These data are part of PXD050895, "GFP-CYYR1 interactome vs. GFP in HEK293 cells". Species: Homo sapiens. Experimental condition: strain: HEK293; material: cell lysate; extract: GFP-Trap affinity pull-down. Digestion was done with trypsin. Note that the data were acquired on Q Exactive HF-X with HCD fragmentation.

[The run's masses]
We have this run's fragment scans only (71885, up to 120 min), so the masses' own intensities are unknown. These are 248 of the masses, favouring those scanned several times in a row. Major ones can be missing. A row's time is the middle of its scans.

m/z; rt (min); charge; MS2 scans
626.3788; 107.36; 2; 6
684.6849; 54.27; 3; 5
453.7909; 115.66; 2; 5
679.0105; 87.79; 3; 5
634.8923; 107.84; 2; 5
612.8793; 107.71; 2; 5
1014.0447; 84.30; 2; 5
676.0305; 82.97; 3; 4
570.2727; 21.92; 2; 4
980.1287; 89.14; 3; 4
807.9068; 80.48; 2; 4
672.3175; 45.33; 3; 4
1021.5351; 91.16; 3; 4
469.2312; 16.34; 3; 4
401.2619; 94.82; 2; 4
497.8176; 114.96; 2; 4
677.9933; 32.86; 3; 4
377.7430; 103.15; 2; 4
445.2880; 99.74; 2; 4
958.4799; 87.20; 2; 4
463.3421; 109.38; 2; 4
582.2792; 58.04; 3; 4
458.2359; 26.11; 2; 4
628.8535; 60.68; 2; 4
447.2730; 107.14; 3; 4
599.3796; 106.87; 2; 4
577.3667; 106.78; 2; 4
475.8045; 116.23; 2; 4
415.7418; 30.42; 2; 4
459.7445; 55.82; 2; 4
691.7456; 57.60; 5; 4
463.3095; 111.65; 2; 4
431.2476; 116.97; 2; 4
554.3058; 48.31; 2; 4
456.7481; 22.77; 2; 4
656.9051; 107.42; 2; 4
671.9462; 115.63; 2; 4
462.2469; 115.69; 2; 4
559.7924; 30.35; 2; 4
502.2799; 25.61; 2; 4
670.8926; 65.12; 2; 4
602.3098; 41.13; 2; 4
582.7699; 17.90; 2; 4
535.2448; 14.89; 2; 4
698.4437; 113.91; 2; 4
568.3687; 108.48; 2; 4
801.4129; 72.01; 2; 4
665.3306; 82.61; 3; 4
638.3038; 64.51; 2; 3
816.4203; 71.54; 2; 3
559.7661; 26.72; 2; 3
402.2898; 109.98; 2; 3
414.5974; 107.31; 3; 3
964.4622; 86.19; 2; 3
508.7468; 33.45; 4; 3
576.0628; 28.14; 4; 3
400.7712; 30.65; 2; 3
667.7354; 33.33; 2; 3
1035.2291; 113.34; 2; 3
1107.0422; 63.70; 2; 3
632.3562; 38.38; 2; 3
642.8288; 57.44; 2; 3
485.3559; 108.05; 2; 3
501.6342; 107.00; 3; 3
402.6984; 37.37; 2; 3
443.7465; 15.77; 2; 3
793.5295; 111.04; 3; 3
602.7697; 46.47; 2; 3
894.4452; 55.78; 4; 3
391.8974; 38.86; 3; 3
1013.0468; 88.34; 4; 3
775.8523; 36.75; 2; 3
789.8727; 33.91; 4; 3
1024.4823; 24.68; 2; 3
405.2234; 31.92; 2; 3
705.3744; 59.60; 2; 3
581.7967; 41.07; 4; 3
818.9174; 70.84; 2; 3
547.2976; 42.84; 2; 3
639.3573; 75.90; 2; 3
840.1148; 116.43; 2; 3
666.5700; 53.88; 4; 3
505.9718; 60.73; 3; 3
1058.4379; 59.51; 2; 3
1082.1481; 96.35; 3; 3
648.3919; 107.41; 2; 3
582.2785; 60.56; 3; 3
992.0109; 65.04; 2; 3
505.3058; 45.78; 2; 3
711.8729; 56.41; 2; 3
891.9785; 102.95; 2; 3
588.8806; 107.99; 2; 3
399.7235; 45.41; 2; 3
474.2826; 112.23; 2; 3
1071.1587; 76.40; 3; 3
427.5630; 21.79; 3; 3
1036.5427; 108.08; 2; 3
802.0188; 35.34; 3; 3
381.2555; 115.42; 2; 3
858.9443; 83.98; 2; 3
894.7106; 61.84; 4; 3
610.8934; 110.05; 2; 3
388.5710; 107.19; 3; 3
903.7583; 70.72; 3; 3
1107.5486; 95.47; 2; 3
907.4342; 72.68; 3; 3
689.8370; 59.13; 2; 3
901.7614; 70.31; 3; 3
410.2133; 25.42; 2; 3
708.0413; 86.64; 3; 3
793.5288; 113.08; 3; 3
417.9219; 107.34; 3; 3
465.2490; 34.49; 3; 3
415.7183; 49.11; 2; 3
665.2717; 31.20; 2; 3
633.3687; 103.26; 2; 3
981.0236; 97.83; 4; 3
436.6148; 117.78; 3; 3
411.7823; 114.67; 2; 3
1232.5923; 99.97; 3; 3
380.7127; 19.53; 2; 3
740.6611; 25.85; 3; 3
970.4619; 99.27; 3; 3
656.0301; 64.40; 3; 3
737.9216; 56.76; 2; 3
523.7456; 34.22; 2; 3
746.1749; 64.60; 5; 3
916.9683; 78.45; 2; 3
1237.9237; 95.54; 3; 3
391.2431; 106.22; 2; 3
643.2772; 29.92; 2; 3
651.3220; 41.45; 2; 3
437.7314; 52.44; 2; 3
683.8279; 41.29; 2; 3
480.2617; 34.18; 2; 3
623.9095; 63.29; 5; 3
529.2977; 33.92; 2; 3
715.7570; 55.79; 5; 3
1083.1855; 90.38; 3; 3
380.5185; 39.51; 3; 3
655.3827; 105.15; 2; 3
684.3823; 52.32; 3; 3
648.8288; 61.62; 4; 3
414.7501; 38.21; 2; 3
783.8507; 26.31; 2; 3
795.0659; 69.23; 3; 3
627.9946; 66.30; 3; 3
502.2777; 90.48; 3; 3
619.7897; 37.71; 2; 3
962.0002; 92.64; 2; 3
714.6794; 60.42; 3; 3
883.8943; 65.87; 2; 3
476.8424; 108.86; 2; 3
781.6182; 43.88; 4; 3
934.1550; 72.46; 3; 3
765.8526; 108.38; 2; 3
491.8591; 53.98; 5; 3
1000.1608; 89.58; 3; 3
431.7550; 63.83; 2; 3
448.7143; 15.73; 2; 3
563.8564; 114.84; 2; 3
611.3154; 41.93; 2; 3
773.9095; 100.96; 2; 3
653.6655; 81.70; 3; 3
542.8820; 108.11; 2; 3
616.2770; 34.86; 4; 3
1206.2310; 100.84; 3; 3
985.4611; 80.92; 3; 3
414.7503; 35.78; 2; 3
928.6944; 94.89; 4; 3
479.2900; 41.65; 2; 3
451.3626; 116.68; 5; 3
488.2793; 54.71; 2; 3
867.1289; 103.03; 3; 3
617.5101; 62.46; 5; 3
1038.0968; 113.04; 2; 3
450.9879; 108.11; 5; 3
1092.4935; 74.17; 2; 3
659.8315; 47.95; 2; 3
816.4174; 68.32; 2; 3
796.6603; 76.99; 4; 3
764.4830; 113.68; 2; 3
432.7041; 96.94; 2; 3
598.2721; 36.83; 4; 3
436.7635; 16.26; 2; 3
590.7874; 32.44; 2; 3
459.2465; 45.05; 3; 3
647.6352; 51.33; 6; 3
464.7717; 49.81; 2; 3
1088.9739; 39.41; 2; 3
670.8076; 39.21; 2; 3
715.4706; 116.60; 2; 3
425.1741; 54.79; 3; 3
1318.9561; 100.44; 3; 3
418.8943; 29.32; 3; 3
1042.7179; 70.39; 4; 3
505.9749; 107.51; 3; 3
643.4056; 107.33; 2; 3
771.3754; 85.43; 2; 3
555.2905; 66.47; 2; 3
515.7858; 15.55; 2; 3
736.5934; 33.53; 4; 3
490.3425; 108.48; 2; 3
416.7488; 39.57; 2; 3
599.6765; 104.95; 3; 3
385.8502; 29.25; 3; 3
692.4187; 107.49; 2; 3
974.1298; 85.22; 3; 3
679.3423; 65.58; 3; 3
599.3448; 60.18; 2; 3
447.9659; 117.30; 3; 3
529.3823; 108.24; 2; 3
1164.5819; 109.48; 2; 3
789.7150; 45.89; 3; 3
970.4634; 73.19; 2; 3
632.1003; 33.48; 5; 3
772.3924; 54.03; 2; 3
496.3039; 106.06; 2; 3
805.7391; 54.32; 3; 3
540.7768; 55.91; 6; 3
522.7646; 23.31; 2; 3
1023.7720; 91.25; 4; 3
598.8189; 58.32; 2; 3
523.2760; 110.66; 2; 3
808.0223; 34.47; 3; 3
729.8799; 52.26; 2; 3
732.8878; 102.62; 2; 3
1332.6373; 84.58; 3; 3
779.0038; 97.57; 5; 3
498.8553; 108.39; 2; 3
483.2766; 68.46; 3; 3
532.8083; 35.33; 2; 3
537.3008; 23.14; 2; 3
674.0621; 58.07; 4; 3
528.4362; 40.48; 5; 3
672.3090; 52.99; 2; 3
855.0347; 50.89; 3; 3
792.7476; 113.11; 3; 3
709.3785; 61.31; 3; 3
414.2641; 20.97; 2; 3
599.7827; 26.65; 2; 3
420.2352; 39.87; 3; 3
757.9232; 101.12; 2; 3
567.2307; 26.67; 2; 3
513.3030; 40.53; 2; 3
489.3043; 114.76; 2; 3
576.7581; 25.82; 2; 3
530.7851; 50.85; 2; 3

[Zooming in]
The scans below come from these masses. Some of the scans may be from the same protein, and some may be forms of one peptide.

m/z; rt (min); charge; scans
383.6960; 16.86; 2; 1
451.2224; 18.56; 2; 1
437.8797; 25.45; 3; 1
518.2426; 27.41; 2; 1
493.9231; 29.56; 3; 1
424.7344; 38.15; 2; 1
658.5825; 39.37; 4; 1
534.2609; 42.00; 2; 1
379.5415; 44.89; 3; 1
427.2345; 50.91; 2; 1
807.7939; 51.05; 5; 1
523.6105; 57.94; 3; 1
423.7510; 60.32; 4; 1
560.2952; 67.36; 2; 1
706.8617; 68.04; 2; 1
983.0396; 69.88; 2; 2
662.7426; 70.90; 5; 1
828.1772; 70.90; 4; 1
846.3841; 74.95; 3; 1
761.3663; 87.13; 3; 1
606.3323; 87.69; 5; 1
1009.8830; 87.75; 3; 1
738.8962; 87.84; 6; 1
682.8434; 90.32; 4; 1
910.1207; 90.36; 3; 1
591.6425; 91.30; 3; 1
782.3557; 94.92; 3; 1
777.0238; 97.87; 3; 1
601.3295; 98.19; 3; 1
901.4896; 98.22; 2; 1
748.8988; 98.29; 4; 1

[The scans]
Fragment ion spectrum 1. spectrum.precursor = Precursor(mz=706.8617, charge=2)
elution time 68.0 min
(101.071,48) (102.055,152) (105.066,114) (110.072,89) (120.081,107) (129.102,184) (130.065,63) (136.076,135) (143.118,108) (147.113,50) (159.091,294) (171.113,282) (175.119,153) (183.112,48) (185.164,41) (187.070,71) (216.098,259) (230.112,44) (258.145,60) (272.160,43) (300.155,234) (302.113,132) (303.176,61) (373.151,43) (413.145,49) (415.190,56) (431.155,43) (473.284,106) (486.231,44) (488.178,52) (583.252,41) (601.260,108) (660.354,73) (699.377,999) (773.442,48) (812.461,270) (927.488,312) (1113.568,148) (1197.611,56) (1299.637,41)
Interpreted peaks: 101.071 (imm(Q)), 102.055 (imm(E)), 143.118 (a_2), 159.091 (imm(W)), 171.113 (b_2), 175.119 (y_1), 187.070 (int GE), 272.160 (a_3), 300.155 (b_3), 302.113 (int WD), 303.176 (y_2), 373.151 (int GEW), 413.145 (int EWD-H2O), 431.155 (int EWD), 473.284 (y_4), 486.231 (b_4), 488.178 (int GEWD), 583.252 (b_5-H2O), 601.260 (b_5), 699.377 (y_6), 812.461 (y_7), 927.488 (y_8), 1113.568 (y_9), 1299.637 (y_11)
Peptide: LGEWDLPEAVQR, probability 99%
From: Threonine--tRNA ligase, mitochondrial (TARS2, Q9BW92)

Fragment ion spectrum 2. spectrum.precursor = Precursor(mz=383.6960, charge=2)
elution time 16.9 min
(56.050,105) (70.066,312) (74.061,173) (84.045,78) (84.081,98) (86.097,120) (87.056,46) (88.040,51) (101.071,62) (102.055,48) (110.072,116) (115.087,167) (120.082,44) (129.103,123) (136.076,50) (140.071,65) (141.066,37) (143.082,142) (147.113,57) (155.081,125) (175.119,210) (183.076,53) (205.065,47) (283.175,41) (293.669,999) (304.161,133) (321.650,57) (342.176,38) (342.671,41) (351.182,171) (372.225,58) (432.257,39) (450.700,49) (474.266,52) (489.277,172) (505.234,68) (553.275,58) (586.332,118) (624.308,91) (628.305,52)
Interpreted peaks: 115.087 (a_2), 136.076 (imm(Y)), 143.082 (b_2), 175.119 (y_1), 553.275 (y_5), 624.308 (y_6)
Peptide: AAAGSAYR, probability 90%
From: RNA pseudouridylate synthase domain-containing protein 1 (RPUSD1, Q9UJJ7)

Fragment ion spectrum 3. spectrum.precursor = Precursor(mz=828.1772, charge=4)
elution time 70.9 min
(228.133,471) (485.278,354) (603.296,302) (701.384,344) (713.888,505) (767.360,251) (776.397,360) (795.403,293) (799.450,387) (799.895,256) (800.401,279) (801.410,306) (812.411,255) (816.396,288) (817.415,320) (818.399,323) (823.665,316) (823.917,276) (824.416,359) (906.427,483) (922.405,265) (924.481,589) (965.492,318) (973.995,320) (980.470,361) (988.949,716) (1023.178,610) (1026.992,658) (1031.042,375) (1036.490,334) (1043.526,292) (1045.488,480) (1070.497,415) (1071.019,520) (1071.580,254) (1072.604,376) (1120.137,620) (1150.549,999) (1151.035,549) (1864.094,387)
Interpreted peaks: 603.296 (y_5), 816.396 (y_7), 823.665 (precursor-H2O^4), 823.917 (precursor-NH3^4), 924.481 (b_15^2), 965.492 (b_16-NH3^2), 973.995 (b_16^2), 1036.490 (y_9), 1071.580 (b_18-NH3^2)
Peptide: QRHNITLLWDREVADVLVDGYNVHYGAR, probability 60%
From: Mitochondrial disaggregase (CLPB, Q9H078), if the peptide is right

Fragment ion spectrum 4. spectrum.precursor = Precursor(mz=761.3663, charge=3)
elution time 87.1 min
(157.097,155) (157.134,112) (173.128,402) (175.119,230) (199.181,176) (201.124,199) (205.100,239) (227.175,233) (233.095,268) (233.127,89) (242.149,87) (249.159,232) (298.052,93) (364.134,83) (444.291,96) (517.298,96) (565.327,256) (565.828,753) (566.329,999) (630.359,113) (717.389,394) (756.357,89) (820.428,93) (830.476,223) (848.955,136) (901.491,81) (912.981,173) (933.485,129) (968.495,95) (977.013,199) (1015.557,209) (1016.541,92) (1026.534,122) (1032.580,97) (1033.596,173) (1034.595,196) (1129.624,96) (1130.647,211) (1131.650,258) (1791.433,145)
Interpreted peaks: 175.119 (y_1), 205.100 (a_2), 233.095 (b_2), 364.134 (b_3), 444.291 (y_4), 630.359 (y_6), 717.389 (y_7), 830.476 (y_8), 1015.557 (y_10)
Peptide: TMMACGGSIQTSVNALSADVLGR, probability 90%
From: T-complex protein 1 subunit eta (CCT7, Q99832)

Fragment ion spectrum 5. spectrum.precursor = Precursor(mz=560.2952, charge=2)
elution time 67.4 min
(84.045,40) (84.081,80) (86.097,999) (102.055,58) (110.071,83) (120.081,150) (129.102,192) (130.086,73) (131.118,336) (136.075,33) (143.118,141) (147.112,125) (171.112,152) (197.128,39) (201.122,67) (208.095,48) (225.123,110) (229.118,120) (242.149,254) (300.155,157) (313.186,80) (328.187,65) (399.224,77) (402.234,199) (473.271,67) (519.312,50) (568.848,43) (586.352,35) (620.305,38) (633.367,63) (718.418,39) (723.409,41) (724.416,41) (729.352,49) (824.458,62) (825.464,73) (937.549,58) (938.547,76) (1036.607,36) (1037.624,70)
Interpreted peaks: 84.045 (a_1), 84.081 (imm(K-NH3)), 86.097 (imm(L/I)), 120.081 (imm(F)), 129.102 (y_1-H2O), 130.086 (y_1-NH3), 147.112 (y_1), 197.128 (a_2), 208.095 (b_2-NH3), 225.123 (b_2), 620.305 (y_5), 729.352 (b_6)
Peptide: [Gln->pyro-Glu]-QLFKDNPFK, probability 99%
From: Threonine--tRNA ligase, mitochondrial (TARS2, Q9BW92)
Likely also present: LQAVEVVITHLAPGTK (3+, m/z 559.33): 242.149 (b_2), 313.186 (b_3), 402.234 (y_4), 473.271 (y_5), 586.352 (y_6), 824.458 (y_8), 937.549 (y_9)

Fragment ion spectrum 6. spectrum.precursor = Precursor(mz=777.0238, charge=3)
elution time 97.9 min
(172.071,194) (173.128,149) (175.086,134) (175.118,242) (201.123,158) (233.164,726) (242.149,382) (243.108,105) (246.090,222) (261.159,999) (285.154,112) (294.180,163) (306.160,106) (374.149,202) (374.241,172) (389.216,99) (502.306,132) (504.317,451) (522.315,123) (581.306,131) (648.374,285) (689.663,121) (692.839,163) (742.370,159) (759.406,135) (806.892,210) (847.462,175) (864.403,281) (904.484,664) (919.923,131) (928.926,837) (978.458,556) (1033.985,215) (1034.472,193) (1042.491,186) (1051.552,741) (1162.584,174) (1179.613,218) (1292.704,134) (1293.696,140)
Interpreted peaks: 175.118 (y_1), 246.090 (b_2), 374.149 (b_3), 692.839 (y_11^2), 742.370 (y_12^2), 806.892 (y_13^2), 864.403 (y_14^2), 919.923 (y_15-H2O^2), 928.926 (y_15^2), 978.458 (y_16^2), 1033.985 (y_17-NH3^2), 1042.491 (y_17^2)
Peptide: MNQVEDEVFEEFCREIGVR, probability 90%
From: Structural maintenance of chromosomes protein 1A (SMC1A, Q14683)

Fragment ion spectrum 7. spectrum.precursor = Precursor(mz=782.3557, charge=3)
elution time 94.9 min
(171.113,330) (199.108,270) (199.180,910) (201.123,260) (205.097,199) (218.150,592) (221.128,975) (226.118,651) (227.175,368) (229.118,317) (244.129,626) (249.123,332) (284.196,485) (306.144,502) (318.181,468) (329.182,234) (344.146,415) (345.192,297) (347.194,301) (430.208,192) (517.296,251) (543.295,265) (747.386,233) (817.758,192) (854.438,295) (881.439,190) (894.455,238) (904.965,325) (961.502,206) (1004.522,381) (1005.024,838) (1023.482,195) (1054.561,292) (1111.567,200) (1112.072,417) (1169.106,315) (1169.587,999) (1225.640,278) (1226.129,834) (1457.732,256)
Interpreted peaks: 961.502 (y_8-H2O)
Peptide: M[Oxidation]NQVEDEVFEEFCREIGVR, probability 50%; alternatively PTEDEEESEAKYIGSADFQAK via the M+1 peak, probability 5%
From: Structural maintenance of chromosomes protein 1A (SMC1A, Q14683), if the peptide is right
Likely also present: AATFGLILDDVSLTHLTFGKEFTEAVEAK (4+, m/z 781.66): 218.150 (y_2), 244.129 (b_3), 347.194 (y_3), 517.296 (y_5), 747.386 (y_7), 894.455 (y_8)

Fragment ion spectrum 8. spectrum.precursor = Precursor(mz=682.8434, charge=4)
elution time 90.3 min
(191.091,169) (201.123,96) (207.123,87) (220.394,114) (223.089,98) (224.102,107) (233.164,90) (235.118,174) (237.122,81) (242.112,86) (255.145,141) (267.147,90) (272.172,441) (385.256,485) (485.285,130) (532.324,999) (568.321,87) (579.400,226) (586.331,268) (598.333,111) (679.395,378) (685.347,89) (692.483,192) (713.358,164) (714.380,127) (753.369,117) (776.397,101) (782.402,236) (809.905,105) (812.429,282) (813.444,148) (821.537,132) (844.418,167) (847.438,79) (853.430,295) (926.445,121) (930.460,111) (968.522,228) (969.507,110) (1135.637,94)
Interpreted peaks: 201.123 (int LS), 224.102 (int SPG-H2O), 242.112 (int SPG), 255.145 (y_2-NH3), 272.172 (y_2), 385.256 (y_3), 532.324 (y_4), 679.395 (y_5), 685.347 (b_6), 753.369 (b_12^2), 782.402 (y_6), 809.905 (b_13^2), 844.418 (b_14-H2O^2), 853.430 (b_14^2), 926.445 (y_8), 930.460 (b_16^2)
Peptide: IGKEQELFFFHELSPGSCFFLPR, probability 99%
From: Threonine--tRNA ligase, mitochondrial (TARS2, Q9BW92)

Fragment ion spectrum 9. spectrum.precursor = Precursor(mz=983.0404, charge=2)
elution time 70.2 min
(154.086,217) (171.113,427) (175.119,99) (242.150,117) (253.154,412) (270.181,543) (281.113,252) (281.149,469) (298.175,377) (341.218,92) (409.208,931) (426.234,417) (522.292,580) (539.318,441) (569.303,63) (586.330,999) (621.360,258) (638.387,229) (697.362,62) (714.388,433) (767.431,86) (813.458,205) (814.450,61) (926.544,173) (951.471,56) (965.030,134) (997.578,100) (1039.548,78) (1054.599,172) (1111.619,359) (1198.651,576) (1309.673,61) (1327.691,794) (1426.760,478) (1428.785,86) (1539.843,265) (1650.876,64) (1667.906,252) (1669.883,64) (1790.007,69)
Interpreted peaks: 175.119 (y_1), 813.458 (b_7), 926.544 (b_8), 1054.599 (b_9)
Peptide: SNRVVRTLQNTPSLHSR, probability 90%
From: Peroxisomal membrane protein PEX16 (PEX16, Q9Y5Y5)

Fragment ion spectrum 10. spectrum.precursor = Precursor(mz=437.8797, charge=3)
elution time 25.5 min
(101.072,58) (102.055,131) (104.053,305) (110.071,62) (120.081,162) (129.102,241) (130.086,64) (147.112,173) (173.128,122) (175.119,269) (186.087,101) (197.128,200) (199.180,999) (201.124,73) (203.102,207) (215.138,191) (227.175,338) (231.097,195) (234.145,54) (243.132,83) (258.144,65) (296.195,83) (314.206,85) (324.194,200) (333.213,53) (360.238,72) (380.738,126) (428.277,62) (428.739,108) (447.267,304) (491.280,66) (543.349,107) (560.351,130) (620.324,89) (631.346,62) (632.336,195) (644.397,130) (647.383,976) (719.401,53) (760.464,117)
Interpreted peaks: 101.072 (imm(Q)), 102.055 (imm(E)), 104.053 (imm(M)), 120.081 (imm(F)), 129.102 (y_1-H2O), 130.086 (y_1-NH3), 147.112 (y_1), 258.144 (y_2-H2O), 491.280 (y_4), 620.324 (y_5), 719.401 (y_6)
Peptide: MGQEFVESKEK, probability 90%
From: Actin-binding protein WASF2 (WASF2, Q9Y6W5)
Likely also present: LLSISGKR (2+, m/z 437.28): 175.119 (y_1), 227.175 (b_2), 314.206 (b_3), 360.238 (y_3), 447.267 (y_4), 560.351 (y_5), 647.383 (y_6), 760.464 (y_7)

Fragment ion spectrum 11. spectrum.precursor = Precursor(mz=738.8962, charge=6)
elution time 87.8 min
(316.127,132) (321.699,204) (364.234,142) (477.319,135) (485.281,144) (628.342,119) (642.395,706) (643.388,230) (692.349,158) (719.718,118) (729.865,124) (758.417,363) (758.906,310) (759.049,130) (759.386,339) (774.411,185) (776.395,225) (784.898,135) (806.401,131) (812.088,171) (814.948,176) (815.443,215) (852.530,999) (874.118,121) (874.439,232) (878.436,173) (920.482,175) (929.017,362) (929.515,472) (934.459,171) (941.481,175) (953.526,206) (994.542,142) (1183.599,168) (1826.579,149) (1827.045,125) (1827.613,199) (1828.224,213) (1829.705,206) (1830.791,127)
Interpreted peaks: -
Peptide: unidentified

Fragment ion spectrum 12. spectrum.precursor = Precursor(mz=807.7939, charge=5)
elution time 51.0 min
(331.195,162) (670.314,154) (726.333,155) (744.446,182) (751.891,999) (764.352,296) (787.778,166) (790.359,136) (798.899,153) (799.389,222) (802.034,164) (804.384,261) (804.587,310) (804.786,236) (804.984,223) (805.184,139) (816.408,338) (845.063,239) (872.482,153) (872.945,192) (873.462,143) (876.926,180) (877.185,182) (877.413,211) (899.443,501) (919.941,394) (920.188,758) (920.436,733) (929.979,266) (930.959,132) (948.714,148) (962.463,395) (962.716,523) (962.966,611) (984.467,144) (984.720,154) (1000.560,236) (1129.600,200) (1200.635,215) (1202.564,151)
Interpreted peaks: 670.314 (b_13^2), 726.333 (b_21^3), 751.891 (y_13^2), 764.352 (b_22^3), 802.034 (b_23^3), 804.384 (precursor-NH3^5), 804.587 (precursor-NH3^5 iso1), 804.786 (precursor-NH3^5 iso2), 804.984 (precursor-NH3^5 iso3), 816.408 (y_14^2), 845.063 (b_24^3), 872.945 (y_15^2), 877.413 (b_25^3), 899.443 (y_24^3), 920.436 (b_26^3), 929.979 (y_16^2), 1202.564 (b_12)
Peptide: TSGIGDSRPPSFHPNVSSSHENLEPETETESVVSLRR, probability 60%
From: Segment polarity protein dishevelled homolog DVL-2 (DVL2, O14641), if the peptide is right

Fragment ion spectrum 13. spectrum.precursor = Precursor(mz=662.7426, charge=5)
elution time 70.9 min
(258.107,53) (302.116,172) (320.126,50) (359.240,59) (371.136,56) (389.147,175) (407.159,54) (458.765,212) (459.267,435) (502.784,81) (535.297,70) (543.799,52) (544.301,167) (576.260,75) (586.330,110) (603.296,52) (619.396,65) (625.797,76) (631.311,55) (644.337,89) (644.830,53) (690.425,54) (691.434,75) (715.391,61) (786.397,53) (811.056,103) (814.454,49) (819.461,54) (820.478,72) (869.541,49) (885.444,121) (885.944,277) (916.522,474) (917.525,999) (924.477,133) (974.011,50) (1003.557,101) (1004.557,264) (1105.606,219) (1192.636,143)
Interpreted peaks: 576.260 (y_10^2), 603.296 (y_5), 625.797 (y_11^2), 924.477 (b_15^2), 974.011 (b_16^2)
Peptide: QRHNITLLWDREVADVLVDGYNVHYGAR, probability 60%
From: Mitochondrial disaggregase (CLPB, Q9H078), if the peptide is right

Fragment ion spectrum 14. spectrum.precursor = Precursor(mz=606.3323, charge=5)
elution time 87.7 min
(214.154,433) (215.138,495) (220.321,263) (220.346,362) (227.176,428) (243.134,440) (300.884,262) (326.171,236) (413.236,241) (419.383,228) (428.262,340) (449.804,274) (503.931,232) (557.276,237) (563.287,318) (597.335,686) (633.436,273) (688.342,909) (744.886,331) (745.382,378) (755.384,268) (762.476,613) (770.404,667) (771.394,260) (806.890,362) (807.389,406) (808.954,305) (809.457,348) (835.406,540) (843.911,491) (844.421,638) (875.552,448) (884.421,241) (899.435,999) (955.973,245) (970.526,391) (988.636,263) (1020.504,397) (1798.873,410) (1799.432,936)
Interpreted peaks: 215.138 (b_2), 326.171 (b_3-H2O), 503.931 (b_14^3), 557.276 (b_16^3), 633.436 (y_5), 755.384 (b_14^2), 762.476 (y_6), 806.890 (b_15^2), 807.389 (b_15^2 iso1), 835.406 (b_16^2), 875.552 (y_7), 899.435 (b_17^2), 955.973 (b_18^2), 988.636 (y_8), 1020.504 (b_19^2)
Peptide: TLEGGRKPLHYAADCGQLEILEFLLLK, probability 90%
From: Myotrophin (MTPN, P58546)

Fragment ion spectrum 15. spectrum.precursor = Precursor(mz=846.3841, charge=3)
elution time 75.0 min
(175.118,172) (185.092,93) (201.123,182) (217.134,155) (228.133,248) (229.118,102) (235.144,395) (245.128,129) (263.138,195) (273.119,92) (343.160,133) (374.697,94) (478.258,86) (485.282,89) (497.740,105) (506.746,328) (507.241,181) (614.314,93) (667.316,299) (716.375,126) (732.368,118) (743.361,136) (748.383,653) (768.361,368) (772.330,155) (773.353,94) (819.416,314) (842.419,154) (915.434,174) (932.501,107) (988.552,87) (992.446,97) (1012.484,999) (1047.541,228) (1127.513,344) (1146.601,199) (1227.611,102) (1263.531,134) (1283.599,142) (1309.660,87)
Interpreted peaks: 175.118 (y_1), 228.133 (int AGV), 235.144 (a_2), 245.128 (b_2-H2O), 263.138 (b_2), 273.119 (int TGN), 343.160 (int AGVD), 497.740 (y_9-H2O^2), 506.746 (y_9^2), 667.316 (y_6), 768.361 (y_7), 915.434 (y_8), 1012.484 (y_9), 1127.513 (y_10), 1283.599 (y_12)
Peptide: YVPGSASMGTTMAGVDPFTGNSAYR, probability 90%
From: Phospholipase A-2-activating protein (PLAA, Q9Y263)

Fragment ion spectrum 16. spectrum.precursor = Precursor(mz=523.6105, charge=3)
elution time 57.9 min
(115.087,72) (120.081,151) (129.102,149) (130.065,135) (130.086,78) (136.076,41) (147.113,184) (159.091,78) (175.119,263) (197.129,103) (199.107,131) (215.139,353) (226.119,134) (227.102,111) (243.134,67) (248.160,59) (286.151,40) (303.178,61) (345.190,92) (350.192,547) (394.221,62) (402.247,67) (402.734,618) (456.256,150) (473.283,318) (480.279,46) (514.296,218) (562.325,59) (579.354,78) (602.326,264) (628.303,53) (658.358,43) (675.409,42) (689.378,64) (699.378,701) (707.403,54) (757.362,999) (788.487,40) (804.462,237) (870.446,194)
Compared with scan 1, this peptide measures about 156.10 Da heavier. The peaks in common include scan 1's y_1, y_2, y_4 and y_6. Shifted by that mass: scan 1's b_3 to 456.256 (b_4 here), b_5 to 757.362 (b_6 here).
Interpreted peaks: 159.091 (imm(W)), 175.119 (y_1), 199.107 (int PE-CO), 227.102 (int PE), 286.151 (y_2-NH3), 303.178 (y_2), 350.192 (y_6^2), 402.247 (y_3), 456.256 (b_4), 473.283 (y_4), 602.326 (y_5), 699.378 (y_6), 757.362 (b_6), 870.446 (b_7)
Peptide: RLGEWDLPEAVQR, probability 99%
From: Threonine--tRNA ligase, mitochondrial (TARS2, Q9BW92)

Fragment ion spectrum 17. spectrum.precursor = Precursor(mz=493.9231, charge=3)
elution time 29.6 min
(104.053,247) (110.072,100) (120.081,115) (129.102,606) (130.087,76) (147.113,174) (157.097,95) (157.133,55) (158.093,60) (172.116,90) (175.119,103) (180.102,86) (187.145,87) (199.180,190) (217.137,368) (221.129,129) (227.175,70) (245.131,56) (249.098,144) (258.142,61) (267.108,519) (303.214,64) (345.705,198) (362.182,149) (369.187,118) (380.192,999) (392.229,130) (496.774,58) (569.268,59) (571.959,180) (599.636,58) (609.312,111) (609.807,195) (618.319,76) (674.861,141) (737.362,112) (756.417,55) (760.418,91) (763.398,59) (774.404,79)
Interpreted peaks: 104.053 (imm(M)), 129.102 (y_1-H2O), 130.087 (y_1-NH3), 147.113 (y_1), 217.137 (a_2), 245.131 (b_2), 258.142 (y_2-H2O), 496.774 (y_8^2), 609.312 (y_10-H2O^2), 609.807 (y_10-NH3^2), 618.319 (y_10^2), 674.861 (y_11^2), 763.398 (y_6)
Peptide: MLQDTKDIMKEK, probability 90%
From: Actin-binding protein WASF2 (WASF2, Q9Y6W5)

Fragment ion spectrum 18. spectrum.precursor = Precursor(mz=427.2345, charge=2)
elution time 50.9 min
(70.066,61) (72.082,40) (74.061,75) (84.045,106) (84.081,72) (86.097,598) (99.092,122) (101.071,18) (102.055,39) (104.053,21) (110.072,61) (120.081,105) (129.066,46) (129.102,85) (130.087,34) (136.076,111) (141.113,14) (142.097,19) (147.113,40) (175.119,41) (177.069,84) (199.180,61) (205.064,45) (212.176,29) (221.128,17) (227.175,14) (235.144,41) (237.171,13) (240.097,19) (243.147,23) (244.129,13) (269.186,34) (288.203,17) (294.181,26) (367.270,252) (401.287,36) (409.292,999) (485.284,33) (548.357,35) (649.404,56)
Interpreted peaks: 74.061 (a_1), 86.097 (imm(L/I)), 120.081 (imm(F)), 175.119 (y_1), 177.069 (a_2), 205.064 (b_2), 288.203 (y_2), 401.287 (y_3), 548.357 (y_4), 649.404 (y_5)
Peptide: TCTFILR, probability 99%
From: T-complex protein 1 subunit eta (CCT7, Q99832)

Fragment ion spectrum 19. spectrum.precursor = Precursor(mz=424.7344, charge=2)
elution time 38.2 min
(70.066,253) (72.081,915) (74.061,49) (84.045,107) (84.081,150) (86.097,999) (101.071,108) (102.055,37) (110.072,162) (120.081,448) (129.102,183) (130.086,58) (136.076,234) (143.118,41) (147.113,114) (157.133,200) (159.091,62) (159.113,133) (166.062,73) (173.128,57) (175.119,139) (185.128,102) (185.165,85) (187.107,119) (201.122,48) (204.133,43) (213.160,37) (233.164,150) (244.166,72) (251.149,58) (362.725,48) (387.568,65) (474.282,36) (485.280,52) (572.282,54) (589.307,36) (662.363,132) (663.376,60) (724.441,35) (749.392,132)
Interpreted peaks: 72.081 (imm(V)), 74.061 (imm(T)), 86.097 (imm(L/I)), 159.091 (imm(W)), 159.113 (a_2), 175.119 (y_1), 187.107 (b_2), 474.282 (y_3), 662.363 (y_5), 749.392 (y_6)
Peptide: VSSTWLR, probability 95%
From: Uncharacterized protein CXorf38 (CXorf38, Q8TB03)

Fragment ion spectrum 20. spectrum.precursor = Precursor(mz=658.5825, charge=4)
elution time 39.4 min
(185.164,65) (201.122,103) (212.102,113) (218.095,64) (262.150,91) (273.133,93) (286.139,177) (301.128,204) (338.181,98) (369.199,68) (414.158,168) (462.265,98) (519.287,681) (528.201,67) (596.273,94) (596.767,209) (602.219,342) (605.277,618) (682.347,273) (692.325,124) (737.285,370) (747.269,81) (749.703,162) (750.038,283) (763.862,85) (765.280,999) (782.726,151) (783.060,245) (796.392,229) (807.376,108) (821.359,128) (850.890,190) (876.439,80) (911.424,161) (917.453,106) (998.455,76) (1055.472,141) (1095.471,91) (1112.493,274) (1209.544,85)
Interpreted peaks: 286.139 (b_3), 369.199 (y_3), 692.325 (y_6), 749.703 (y_18^3), 750.038 (y_18^3 iso1), 782.726 (y_19^3), 783.060 (y_19^3 iso1), 821.359 (y_7), 917.453 (y_15^2)
Peptide: GDIVYIHKEVDKNWLEGEHHGR, probability 90%
From: Vinexin (SORBS3, O60504)

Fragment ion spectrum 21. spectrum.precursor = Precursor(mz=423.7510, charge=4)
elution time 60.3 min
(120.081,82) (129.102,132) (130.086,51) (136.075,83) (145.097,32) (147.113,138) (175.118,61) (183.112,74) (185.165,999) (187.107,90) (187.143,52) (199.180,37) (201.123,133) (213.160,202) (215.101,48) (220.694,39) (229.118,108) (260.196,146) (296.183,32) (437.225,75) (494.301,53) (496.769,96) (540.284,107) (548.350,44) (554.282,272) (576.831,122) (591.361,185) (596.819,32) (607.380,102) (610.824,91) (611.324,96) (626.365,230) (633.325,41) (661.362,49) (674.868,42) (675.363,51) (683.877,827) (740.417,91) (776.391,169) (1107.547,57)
Interpreted peaks: 129.102 (y_1-H2O), 130.086 (y_1-NH3), 136.075 (imm(Y)), 147.113 (y_1), 185.165 (a_2), 187.107 (int DV-CO), 201.123 (int ID-CO), 213.160 (b_2), 215.101 (int DV), 229.118 (int ID), 260.196 (y_2), 296.183 (y_5^2), 576.831 (y_9^2), 591.361 (y_5), 626.365 (y_10^2), 674.868 (y_11-H2O^2), 675.363 (y_11-NH3^2), 683.877 (y_11^2), 740.417 (y_12^2)
Peptide: LVIDVIRYEPPHIK, probability 99%
From: Structural maintenance of chromosomes protein 1A (SMC1A, Q14683)

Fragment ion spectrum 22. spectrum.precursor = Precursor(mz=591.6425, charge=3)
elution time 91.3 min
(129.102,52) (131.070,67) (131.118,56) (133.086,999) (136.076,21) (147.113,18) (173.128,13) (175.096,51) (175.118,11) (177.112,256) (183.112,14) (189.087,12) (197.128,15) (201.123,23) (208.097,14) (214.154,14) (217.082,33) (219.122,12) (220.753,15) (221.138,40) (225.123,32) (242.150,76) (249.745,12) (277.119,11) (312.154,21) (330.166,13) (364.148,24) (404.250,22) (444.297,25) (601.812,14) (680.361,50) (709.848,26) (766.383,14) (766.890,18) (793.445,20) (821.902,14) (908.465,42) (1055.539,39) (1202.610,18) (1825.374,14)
Interpreted peaks: 129.102 (y_1-H2O), 147.113 (y_1), 214.154 (a_2), 225.123 (b_2-NH3), 242.150 (b_2), 404.250 (y_3), 601.812 (y_9^2), 680.361 (y_5), 709.848 (y_11^2), 766.383 (y_12^2), 766.890 (y_12^2 iso1), 793.445 (y_6), 821.902 (y_13-NH3^2), 908.465 (y_7), 1055.539 (y_8), 1202.610 (y_9)
Peptide: LQLSEFFDIFEKEK, probability 99%
From: Triacylglycerol hydrolase DDHD2 (DDHD2, O94830)

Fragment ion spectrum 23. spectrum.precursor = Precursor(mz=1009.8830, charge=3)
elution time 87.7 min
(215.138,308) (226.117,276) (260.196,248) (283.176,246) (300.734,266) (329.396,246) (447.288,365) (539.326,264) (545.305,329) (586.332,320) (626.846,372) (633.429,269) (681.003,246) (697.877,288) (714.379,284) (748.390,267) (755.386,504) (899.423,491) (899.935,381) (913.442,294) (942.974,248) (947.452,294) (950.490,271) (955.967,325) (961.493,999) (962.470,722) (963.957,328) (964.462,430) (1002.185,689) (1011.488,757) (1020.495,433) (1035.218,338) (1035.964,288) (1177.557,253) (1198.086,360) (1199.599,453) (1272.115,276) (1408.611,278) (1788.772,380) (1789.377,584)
Same neutral mass as scan 14, in a different charge state and at about the same time. Recurring here: that scan's b_2, b_14^2, b_17^2, b_18^2, b_19^2 and y_5.
Interpreted peaks: 215.138 (b_2), 260.196 (y_2), 545.305 (b_10^2), 626.846 (b_11^2), 633.429 (y_5), 697.877 (b_13^2), 755.386 (b_14^2), 899.423 (b_17^2), 947.452 (b_18-NH3^2), 955.967 (b_18^2), 961.493 (y_17-NH3^2), 1011.488 (b_19-H2O^2), 1020.495 (b_19^2), 1198.086 (b_22^2)
Peptide: TLEGGRKPLHYAADCGQLEILEFLLLK, probability 90%
From: Myotrophin (MTPN, P58546)

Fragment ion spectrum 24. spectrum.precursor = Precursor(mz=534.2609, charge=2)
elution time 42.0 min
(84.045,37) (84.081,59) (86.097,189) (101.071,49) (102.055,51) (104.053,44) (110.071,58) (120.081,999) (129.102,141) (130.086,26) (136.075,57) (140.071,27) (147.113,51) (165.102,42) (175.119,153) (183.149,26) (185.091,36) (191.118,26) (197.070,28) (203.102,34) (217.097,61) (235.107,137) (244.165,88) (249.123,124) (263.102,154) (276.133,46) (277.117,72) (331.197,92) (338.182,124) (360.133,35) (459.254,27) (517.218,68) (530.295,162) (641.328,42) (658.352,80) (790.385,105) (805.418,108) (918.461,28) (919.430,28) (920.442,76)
Interpreted peaks: 84.045 (imm(Q-NH3)), 84.081 (imm(K-NH3)), 101.071 (imm(Q)), 120.081 (imm(F)), 129.102 (y_1-H2O), 130.086 (y_1-NH3), 147.113 (y_1), 185.091 (int SP), 235.107 (a_2), 244.165 (y_2), 263.102 (b_2), 276.133 (int FQ), 331.197 (y_3), 459.254 (y_4), 530.295 (y_5), 641.328 (y_6-NH3), 658.352 (y_6), 805.418 (y_7), 920.442 (y_8)
Peptide: FDFQAQSPK, probability 99%
From: Vinexin (SORBS3, O60504)

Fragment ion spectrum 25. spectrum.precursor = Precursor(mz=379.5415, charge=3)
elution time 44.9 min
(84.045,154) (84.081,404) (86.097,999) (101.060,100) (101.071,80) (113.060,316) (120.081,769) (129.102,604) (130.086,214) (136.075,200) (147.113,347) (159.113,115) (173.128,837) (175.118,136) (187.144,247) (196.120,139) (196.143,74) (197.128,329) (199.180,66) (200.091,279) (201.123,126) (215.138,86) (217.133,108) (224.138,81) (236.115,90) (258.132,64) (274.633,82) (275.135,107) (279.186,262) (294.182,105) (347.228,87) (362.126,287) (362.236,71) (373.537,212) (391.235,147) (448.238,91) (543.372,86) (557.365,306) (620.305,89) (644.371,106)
Interpreted peaks: 84.045 (imm(Q-NH3)), 84.081 (imm(K-NH3)), 86.097 (imm(L/I)), 101.071 (a_1), 120.081 (imm(F)), 129.102 (y_1-H2O), 130.086 (y_1-NH3), 147.113 (y_1), 196.120 (y_3^2), 224.138 (b_2-H2O), 294.182 (y_2), 373.537 (precursor-H2O^3), 391.235 (y_3), 448.238 (y_7^2), 620.305 (y_5)
Peptide: QLFKDNPFK, probability 99%
From: Threonine--tRNA ligase, mitochondrial (TARS2, Q9BW92)

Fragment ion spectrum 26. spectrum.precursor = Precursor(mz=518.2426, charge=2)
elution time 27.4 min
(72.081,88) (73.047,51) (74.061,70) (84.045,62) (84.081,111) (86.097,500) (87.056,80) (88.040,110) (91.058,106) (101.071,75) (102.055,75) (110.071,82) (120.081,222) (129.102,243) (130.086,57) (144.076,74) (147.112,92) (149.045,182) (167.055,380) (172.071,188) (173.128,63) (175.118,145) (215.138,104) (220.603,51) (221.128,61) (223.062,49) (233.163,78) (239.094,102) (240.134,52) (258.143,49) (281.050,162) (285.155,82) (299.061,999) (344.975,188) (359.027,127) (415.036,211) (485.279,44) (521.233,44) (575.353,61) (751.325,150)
Interpreted peaks: 74.061 (imm(T)), 84.045 (imm(E-H2O)), 84.081 (imm(K-NH3)), 86.097 (imm(L/I)), 87.056 (a_1), 88.040 (imm(D)), 101.071 (imm(Q)), 102.055 (imm(E)), 129.102 (y_1-H2O), 130.086 (y_1-NH3), 144.076 (a_2), 147.112 (y_1), 172.071 (b_2), 258.143 (y_2-NH3), 285.155 (b_3), 521.233 (y_4), 751.325 (y_6)
Peptide: NGLTEDMQK, probability 99%
From: Uncharacterized protein CXorf38 (CXorf38, Q8TB03)

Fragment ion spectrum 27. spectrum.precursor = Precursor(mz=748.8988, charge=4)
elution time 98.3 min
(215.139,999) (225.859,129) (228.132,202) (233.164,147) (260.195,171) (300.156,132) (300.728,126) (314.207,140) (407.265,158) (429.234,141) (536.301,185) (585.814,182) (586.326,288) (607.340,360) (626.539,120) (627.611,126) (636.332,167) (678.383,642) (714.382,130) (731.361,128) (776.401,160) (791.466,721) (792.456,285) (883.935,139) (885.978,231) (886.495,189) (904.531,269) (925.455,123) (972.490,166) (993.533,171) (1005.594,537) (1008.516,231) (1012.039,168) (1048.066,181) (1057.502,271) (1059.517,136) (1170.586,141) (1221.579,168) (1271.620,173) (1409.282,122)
Interpreted peaks: 215.139 (b_2), 260.195 (y_2), 300.156 (int DIA), 314.207 (b_3), 407.265 (y_3), 429.234 (b_4), 536.301 (y_4), 607.340 (y_5), 636.332 (b_12^2), 678.383 (y_6), 714.382 (b_14^2), 791.466 (y_7), 1005.594 (y_9)
Peptide: TLVDIAKSQDAEVGDGTTSVTLLAAEFLK, probability 90%
From: T-complex protein 1 subunit eta (CCT7, Q99832)

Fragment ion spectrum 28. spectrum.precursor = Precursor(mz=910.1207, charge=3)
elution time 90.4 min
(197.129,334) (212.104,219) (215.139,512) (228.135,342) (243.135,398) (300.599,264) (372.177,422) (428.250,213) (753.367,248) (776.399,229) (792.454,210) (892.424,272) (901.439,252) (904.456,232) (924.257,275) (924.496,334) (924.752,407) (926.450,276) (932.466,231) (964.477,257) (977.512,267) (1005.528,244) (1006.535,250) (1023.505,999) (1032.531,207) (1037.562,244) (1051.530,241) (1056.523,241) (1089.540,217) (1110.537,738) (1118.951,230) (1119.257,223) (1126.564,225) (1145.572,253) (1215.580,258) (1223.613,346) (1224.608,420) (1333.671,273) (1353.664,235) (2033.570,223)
Interpreted peaks: 428.250 (b_4), 753.367 (b_12^2), 892.424 (y_15^2), 904.456 (precursor-NH3^3), 926.450 (y_8), 1023.505 (y_9), 1110.537 (y_10), 1215.580 (y_20^2), 1223.613 (y_11), 1224.608 (y_11 iso1)
Peptide: IGKEQELFFFHELSPGSCFFLPR, probability 90%
From: Threonine--tRNA ligase, mitochondrial (TARS2, Q9BW92)

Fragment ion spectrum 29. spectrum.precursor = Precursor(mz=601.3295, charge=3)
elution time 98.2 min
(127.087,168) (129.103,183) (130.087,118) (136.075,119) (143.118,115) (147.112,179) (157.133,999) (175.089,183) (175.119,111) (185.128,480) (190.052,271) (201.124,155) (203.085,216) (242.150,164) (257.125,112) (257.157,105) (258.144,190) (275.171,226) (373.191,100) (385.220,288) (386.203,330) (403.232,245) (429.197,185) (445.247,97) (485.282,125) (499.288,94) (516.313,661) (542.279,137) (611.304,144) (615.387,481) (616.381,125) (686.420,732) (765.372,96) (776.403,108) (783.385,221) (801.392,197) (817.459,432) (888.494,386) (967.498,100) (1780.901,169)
Interpreted peaks: 129.103 (y_1-H2O), 130.087 (y_1-NH3), 147.112 (y_1), 157.133 (a_2), 175.089 (int AM-CO), 185.128 (b_2), 201.124 (int SI), 203.085 (int AM), 242.150 (int IQ), 257.125 (int QQ), 258.144 (y_2-NH3), 275.171 (y_2), 373.191 (int AMAV), 385.220 (y_3-H2O), 386.203 (y_3-NH3), 403.232 (y_3), 429.197 (b_4), 499.288 (y_4-NH3), 516.313 (y_4), 542.279 (b_5), 615.387 (y_5), 686.420 (y_6), 783.385 (b_8-H2O), 801.392 (b_8), 817.459 (y_7), 888.494 (y_8), 967.498 (b_10-H2O)
Peptide: ALEDITASIAMAVIQQK, probability 99%
From: Gem-associated protein 4 (GEMIN4, P57678)

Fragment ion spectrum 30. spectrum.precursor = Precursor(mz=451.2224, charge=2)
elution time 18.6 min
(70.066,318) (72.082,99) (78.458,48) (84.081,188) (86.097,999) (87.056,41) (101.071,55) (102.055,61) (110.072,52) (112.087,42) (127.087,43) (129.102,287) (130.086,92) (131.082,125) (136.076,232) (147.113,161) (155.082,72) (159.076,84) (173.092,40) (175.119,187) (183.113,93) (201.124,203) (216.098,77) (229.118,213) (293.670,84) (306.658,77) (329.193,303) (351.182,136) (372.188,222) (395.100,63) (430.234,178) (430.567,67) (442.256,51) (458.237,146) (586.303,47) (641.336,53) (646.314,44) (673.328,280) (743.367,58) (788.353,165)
Interpreted peaks: 70.066 (imm(P)), 86.097 (imm(L/I)), 101.071 (imm(Q)), 102.055 (imm(E)), 112.087 (imm(R-NH3)), 127.087 (int PG-CO), 155.082 (int PG), 175.119 (y_1), 201.124 (a_2), 216.098 (int SQ), 229.118 (b_2), 329.193 (y_3), 458.237 (y_4), 673.328 (y_6), 788.353 (y_7)
Peptide: LDSQEPGR, probability 99%
From: Uncharacterized protein CXorf38 (CXorf38, Q8TB03)

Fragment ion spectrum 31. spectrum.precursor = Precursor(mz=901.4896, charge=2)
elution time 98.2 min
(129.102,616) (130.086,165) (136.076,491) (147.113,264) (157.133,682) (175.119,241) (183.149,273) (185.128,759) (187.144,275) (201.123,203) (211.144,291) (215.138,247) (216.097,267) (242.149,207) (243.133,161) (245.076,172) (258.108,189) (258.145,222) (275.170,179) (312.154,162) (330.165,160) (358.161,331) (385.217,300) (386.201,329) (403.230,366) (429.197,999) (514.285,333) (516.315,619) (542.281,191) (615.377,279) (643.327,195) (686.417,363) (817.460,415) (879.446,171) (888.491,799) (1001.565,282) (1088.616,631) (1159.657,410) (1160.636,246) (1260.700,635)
The same neutral mass as scan 29, in a different charge state and at about the same time. The peaks in common include scan 29's y_1, y_2, y_3, y_4, y_5, y_6, y_7 and y_8.
Interpreted peaks: 129.102 (y_1-H2O), 130.086 (y_1-NH3), 147.113 (y_1), 157.133 (a_2), 185.128 (b_2), 187.144 (int IT-CO), 201.123 (int SI), 215.138 (int IT), 242.149 (int IQ), 243.133 (int LE), 245.076 (int ED), 258.145 (y_2-NH3), 275.170 (y_2), 312.154 (int DIT-H2O), 330.165 (int DIT), 358.161 (int LED), 385.217 (y_3-H2O), 386.201 (y_3-NH3), 403.230 (y_3), 429.197 (b_4), 514.285 (a_5), 516.315 (y_4), 542.281 (b_5), 615.377 (y_5), 643.327 (b_6), 686.417 (y_6), 817.460 (y_7), 888.491 (y_8), 1001.565 (y_9), 1088.616 (y_10), 1159.657 (y_11), 1260.700 (y_12)
Peptide: ALEDITASIAMAVIQQK, probability 99%
From: Gem-associated protein 4 (GEMIN4, P57678)

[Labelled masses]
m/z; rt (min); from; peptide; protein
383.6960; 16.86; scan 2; AAAGSAYR; RPUSD1
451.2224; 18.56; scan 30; LDSQEPGR; CXorf38
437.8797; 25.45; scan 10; MGQEFVESKEK; WASF2
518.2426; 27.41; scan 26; NGLTEDMQK; CXorf38
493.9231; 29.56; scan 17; MLQDTKDIMKEK; WASF2
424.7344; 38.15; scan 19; VSSTWLR; CXorf38
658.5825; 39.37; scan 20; GDIVYIHKEVDKNWLEGEHHGR; SORBS3
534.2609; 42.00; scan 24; FDFQAQSPK; SORBS3
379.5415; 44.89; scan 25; QLFKDNPFK; TARS2
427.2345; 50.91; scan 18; TCTFILR; CCT7
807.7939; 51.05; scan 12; TSGIGDSRPPSFHPNVSSSHENLEPETETESVVSLRR (uncertain); DVL2, if the peptide is right
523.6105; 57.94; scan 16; RLGEWDLPEAVQR; TARS2
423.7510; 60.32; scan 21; LVIDVIRYEPPHIK; SMC1A
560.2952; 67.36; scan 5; [Gln->pyro-Glu]-QLFKDNPFK; TARS2
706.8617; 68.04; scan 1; LGEWDLPEAVQR; TARS2
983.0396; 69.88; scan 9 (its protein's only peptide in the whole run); SNRVVRTLQNTPSLHSR; PEX16 (rests on one peptide)
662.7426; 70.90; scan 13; QRHNITLLWDREVADVLVDGYNVHYGAR (uncertain); CLPB, if the peptide is right
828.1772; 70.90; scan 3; QRHNITLLWDREVADVLVDGYNVHYGAR (uncertain); CLPB, if the peptide is right
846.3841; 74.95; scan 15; YVPGSASMGTTMAGVDPFTGNSAYR; PLAA
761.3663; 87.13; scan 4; TMMACGGSIQTSVNALSADVLGR; CCT7
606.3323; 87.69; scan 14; TLEGGRKPLHYAADCGQLEILEFLLLK; MTPN
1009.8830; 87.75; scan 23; TLEGGRKPLHYAADCGQLEILEFLLLK; MTPN
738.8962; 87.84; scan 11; unknown; -
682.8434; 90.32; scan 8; IGKEQELFFFHELSPGSCFFLPR; TARS2
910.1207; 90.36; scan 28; IGKEQELFFFHELSPGSCFFLPR; TARS2
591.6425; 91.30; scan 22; LQLSEFFDIFEKEK; DDHD2
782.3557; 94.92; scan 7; M[Oxidation]NQVEDEVFEEFCREIGVR (uncertain); SMC1A, if the peptide is right
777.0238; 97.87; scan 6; MNQVEDEVFEEFCREIGVR; SMC1A
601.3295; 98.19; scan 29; ALEDITASIAMAVIQQK; GEMIN4
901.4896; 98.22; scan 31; ALEDITASIAMAVIQQK; GEMIN4
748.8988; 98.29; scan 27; TLVDIAKSQDAEVGDGTTSVTLLAAEFLK; CCT7

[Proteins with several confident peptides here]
- Scans 1, 5, 8, 16, 25 and 28: 4 peptides of Threonine--tRNA ligase, mitochondrial (TARS2, Q9BW92). These scans cover residues 207-215, 305-327 and 690-702 of its 718 residues.
- Scans 4, 18 and 27: 3 peptides of T-complex protein 1 subunit eta (CCT7, Q99832). These scans cover residues 78-106, 322-344 and 369-375 of its 543 residues.
- Scans 6 and 21: 2 peptides of Structural maintenance of chromosomes protein 1A (SMC1A, Q14683). These scans cover residues 593-606 and 769-787 of its 1233 residues. Scan 7 may belong here too.
- Scans 10 and 17: 2 peptides of Actin-binding protein WASF2 (WASF2, Q9Y6W5). These scans cover residues 164-175 and 208-218 of its 498 residues.
- Scans 19, 26 and 30: 3 peptides of Uncharacterized protein CXorf38 (CXorf38, Q8TB03). These scans cover residues 173-179, 287-295 and 305-312 of its 319 residues.
- Scans 20 and 24: 2 peptides of Vinexin (SORBS3, O60504). These scans cover residues 389-397 and 404-425 of its 671 residues.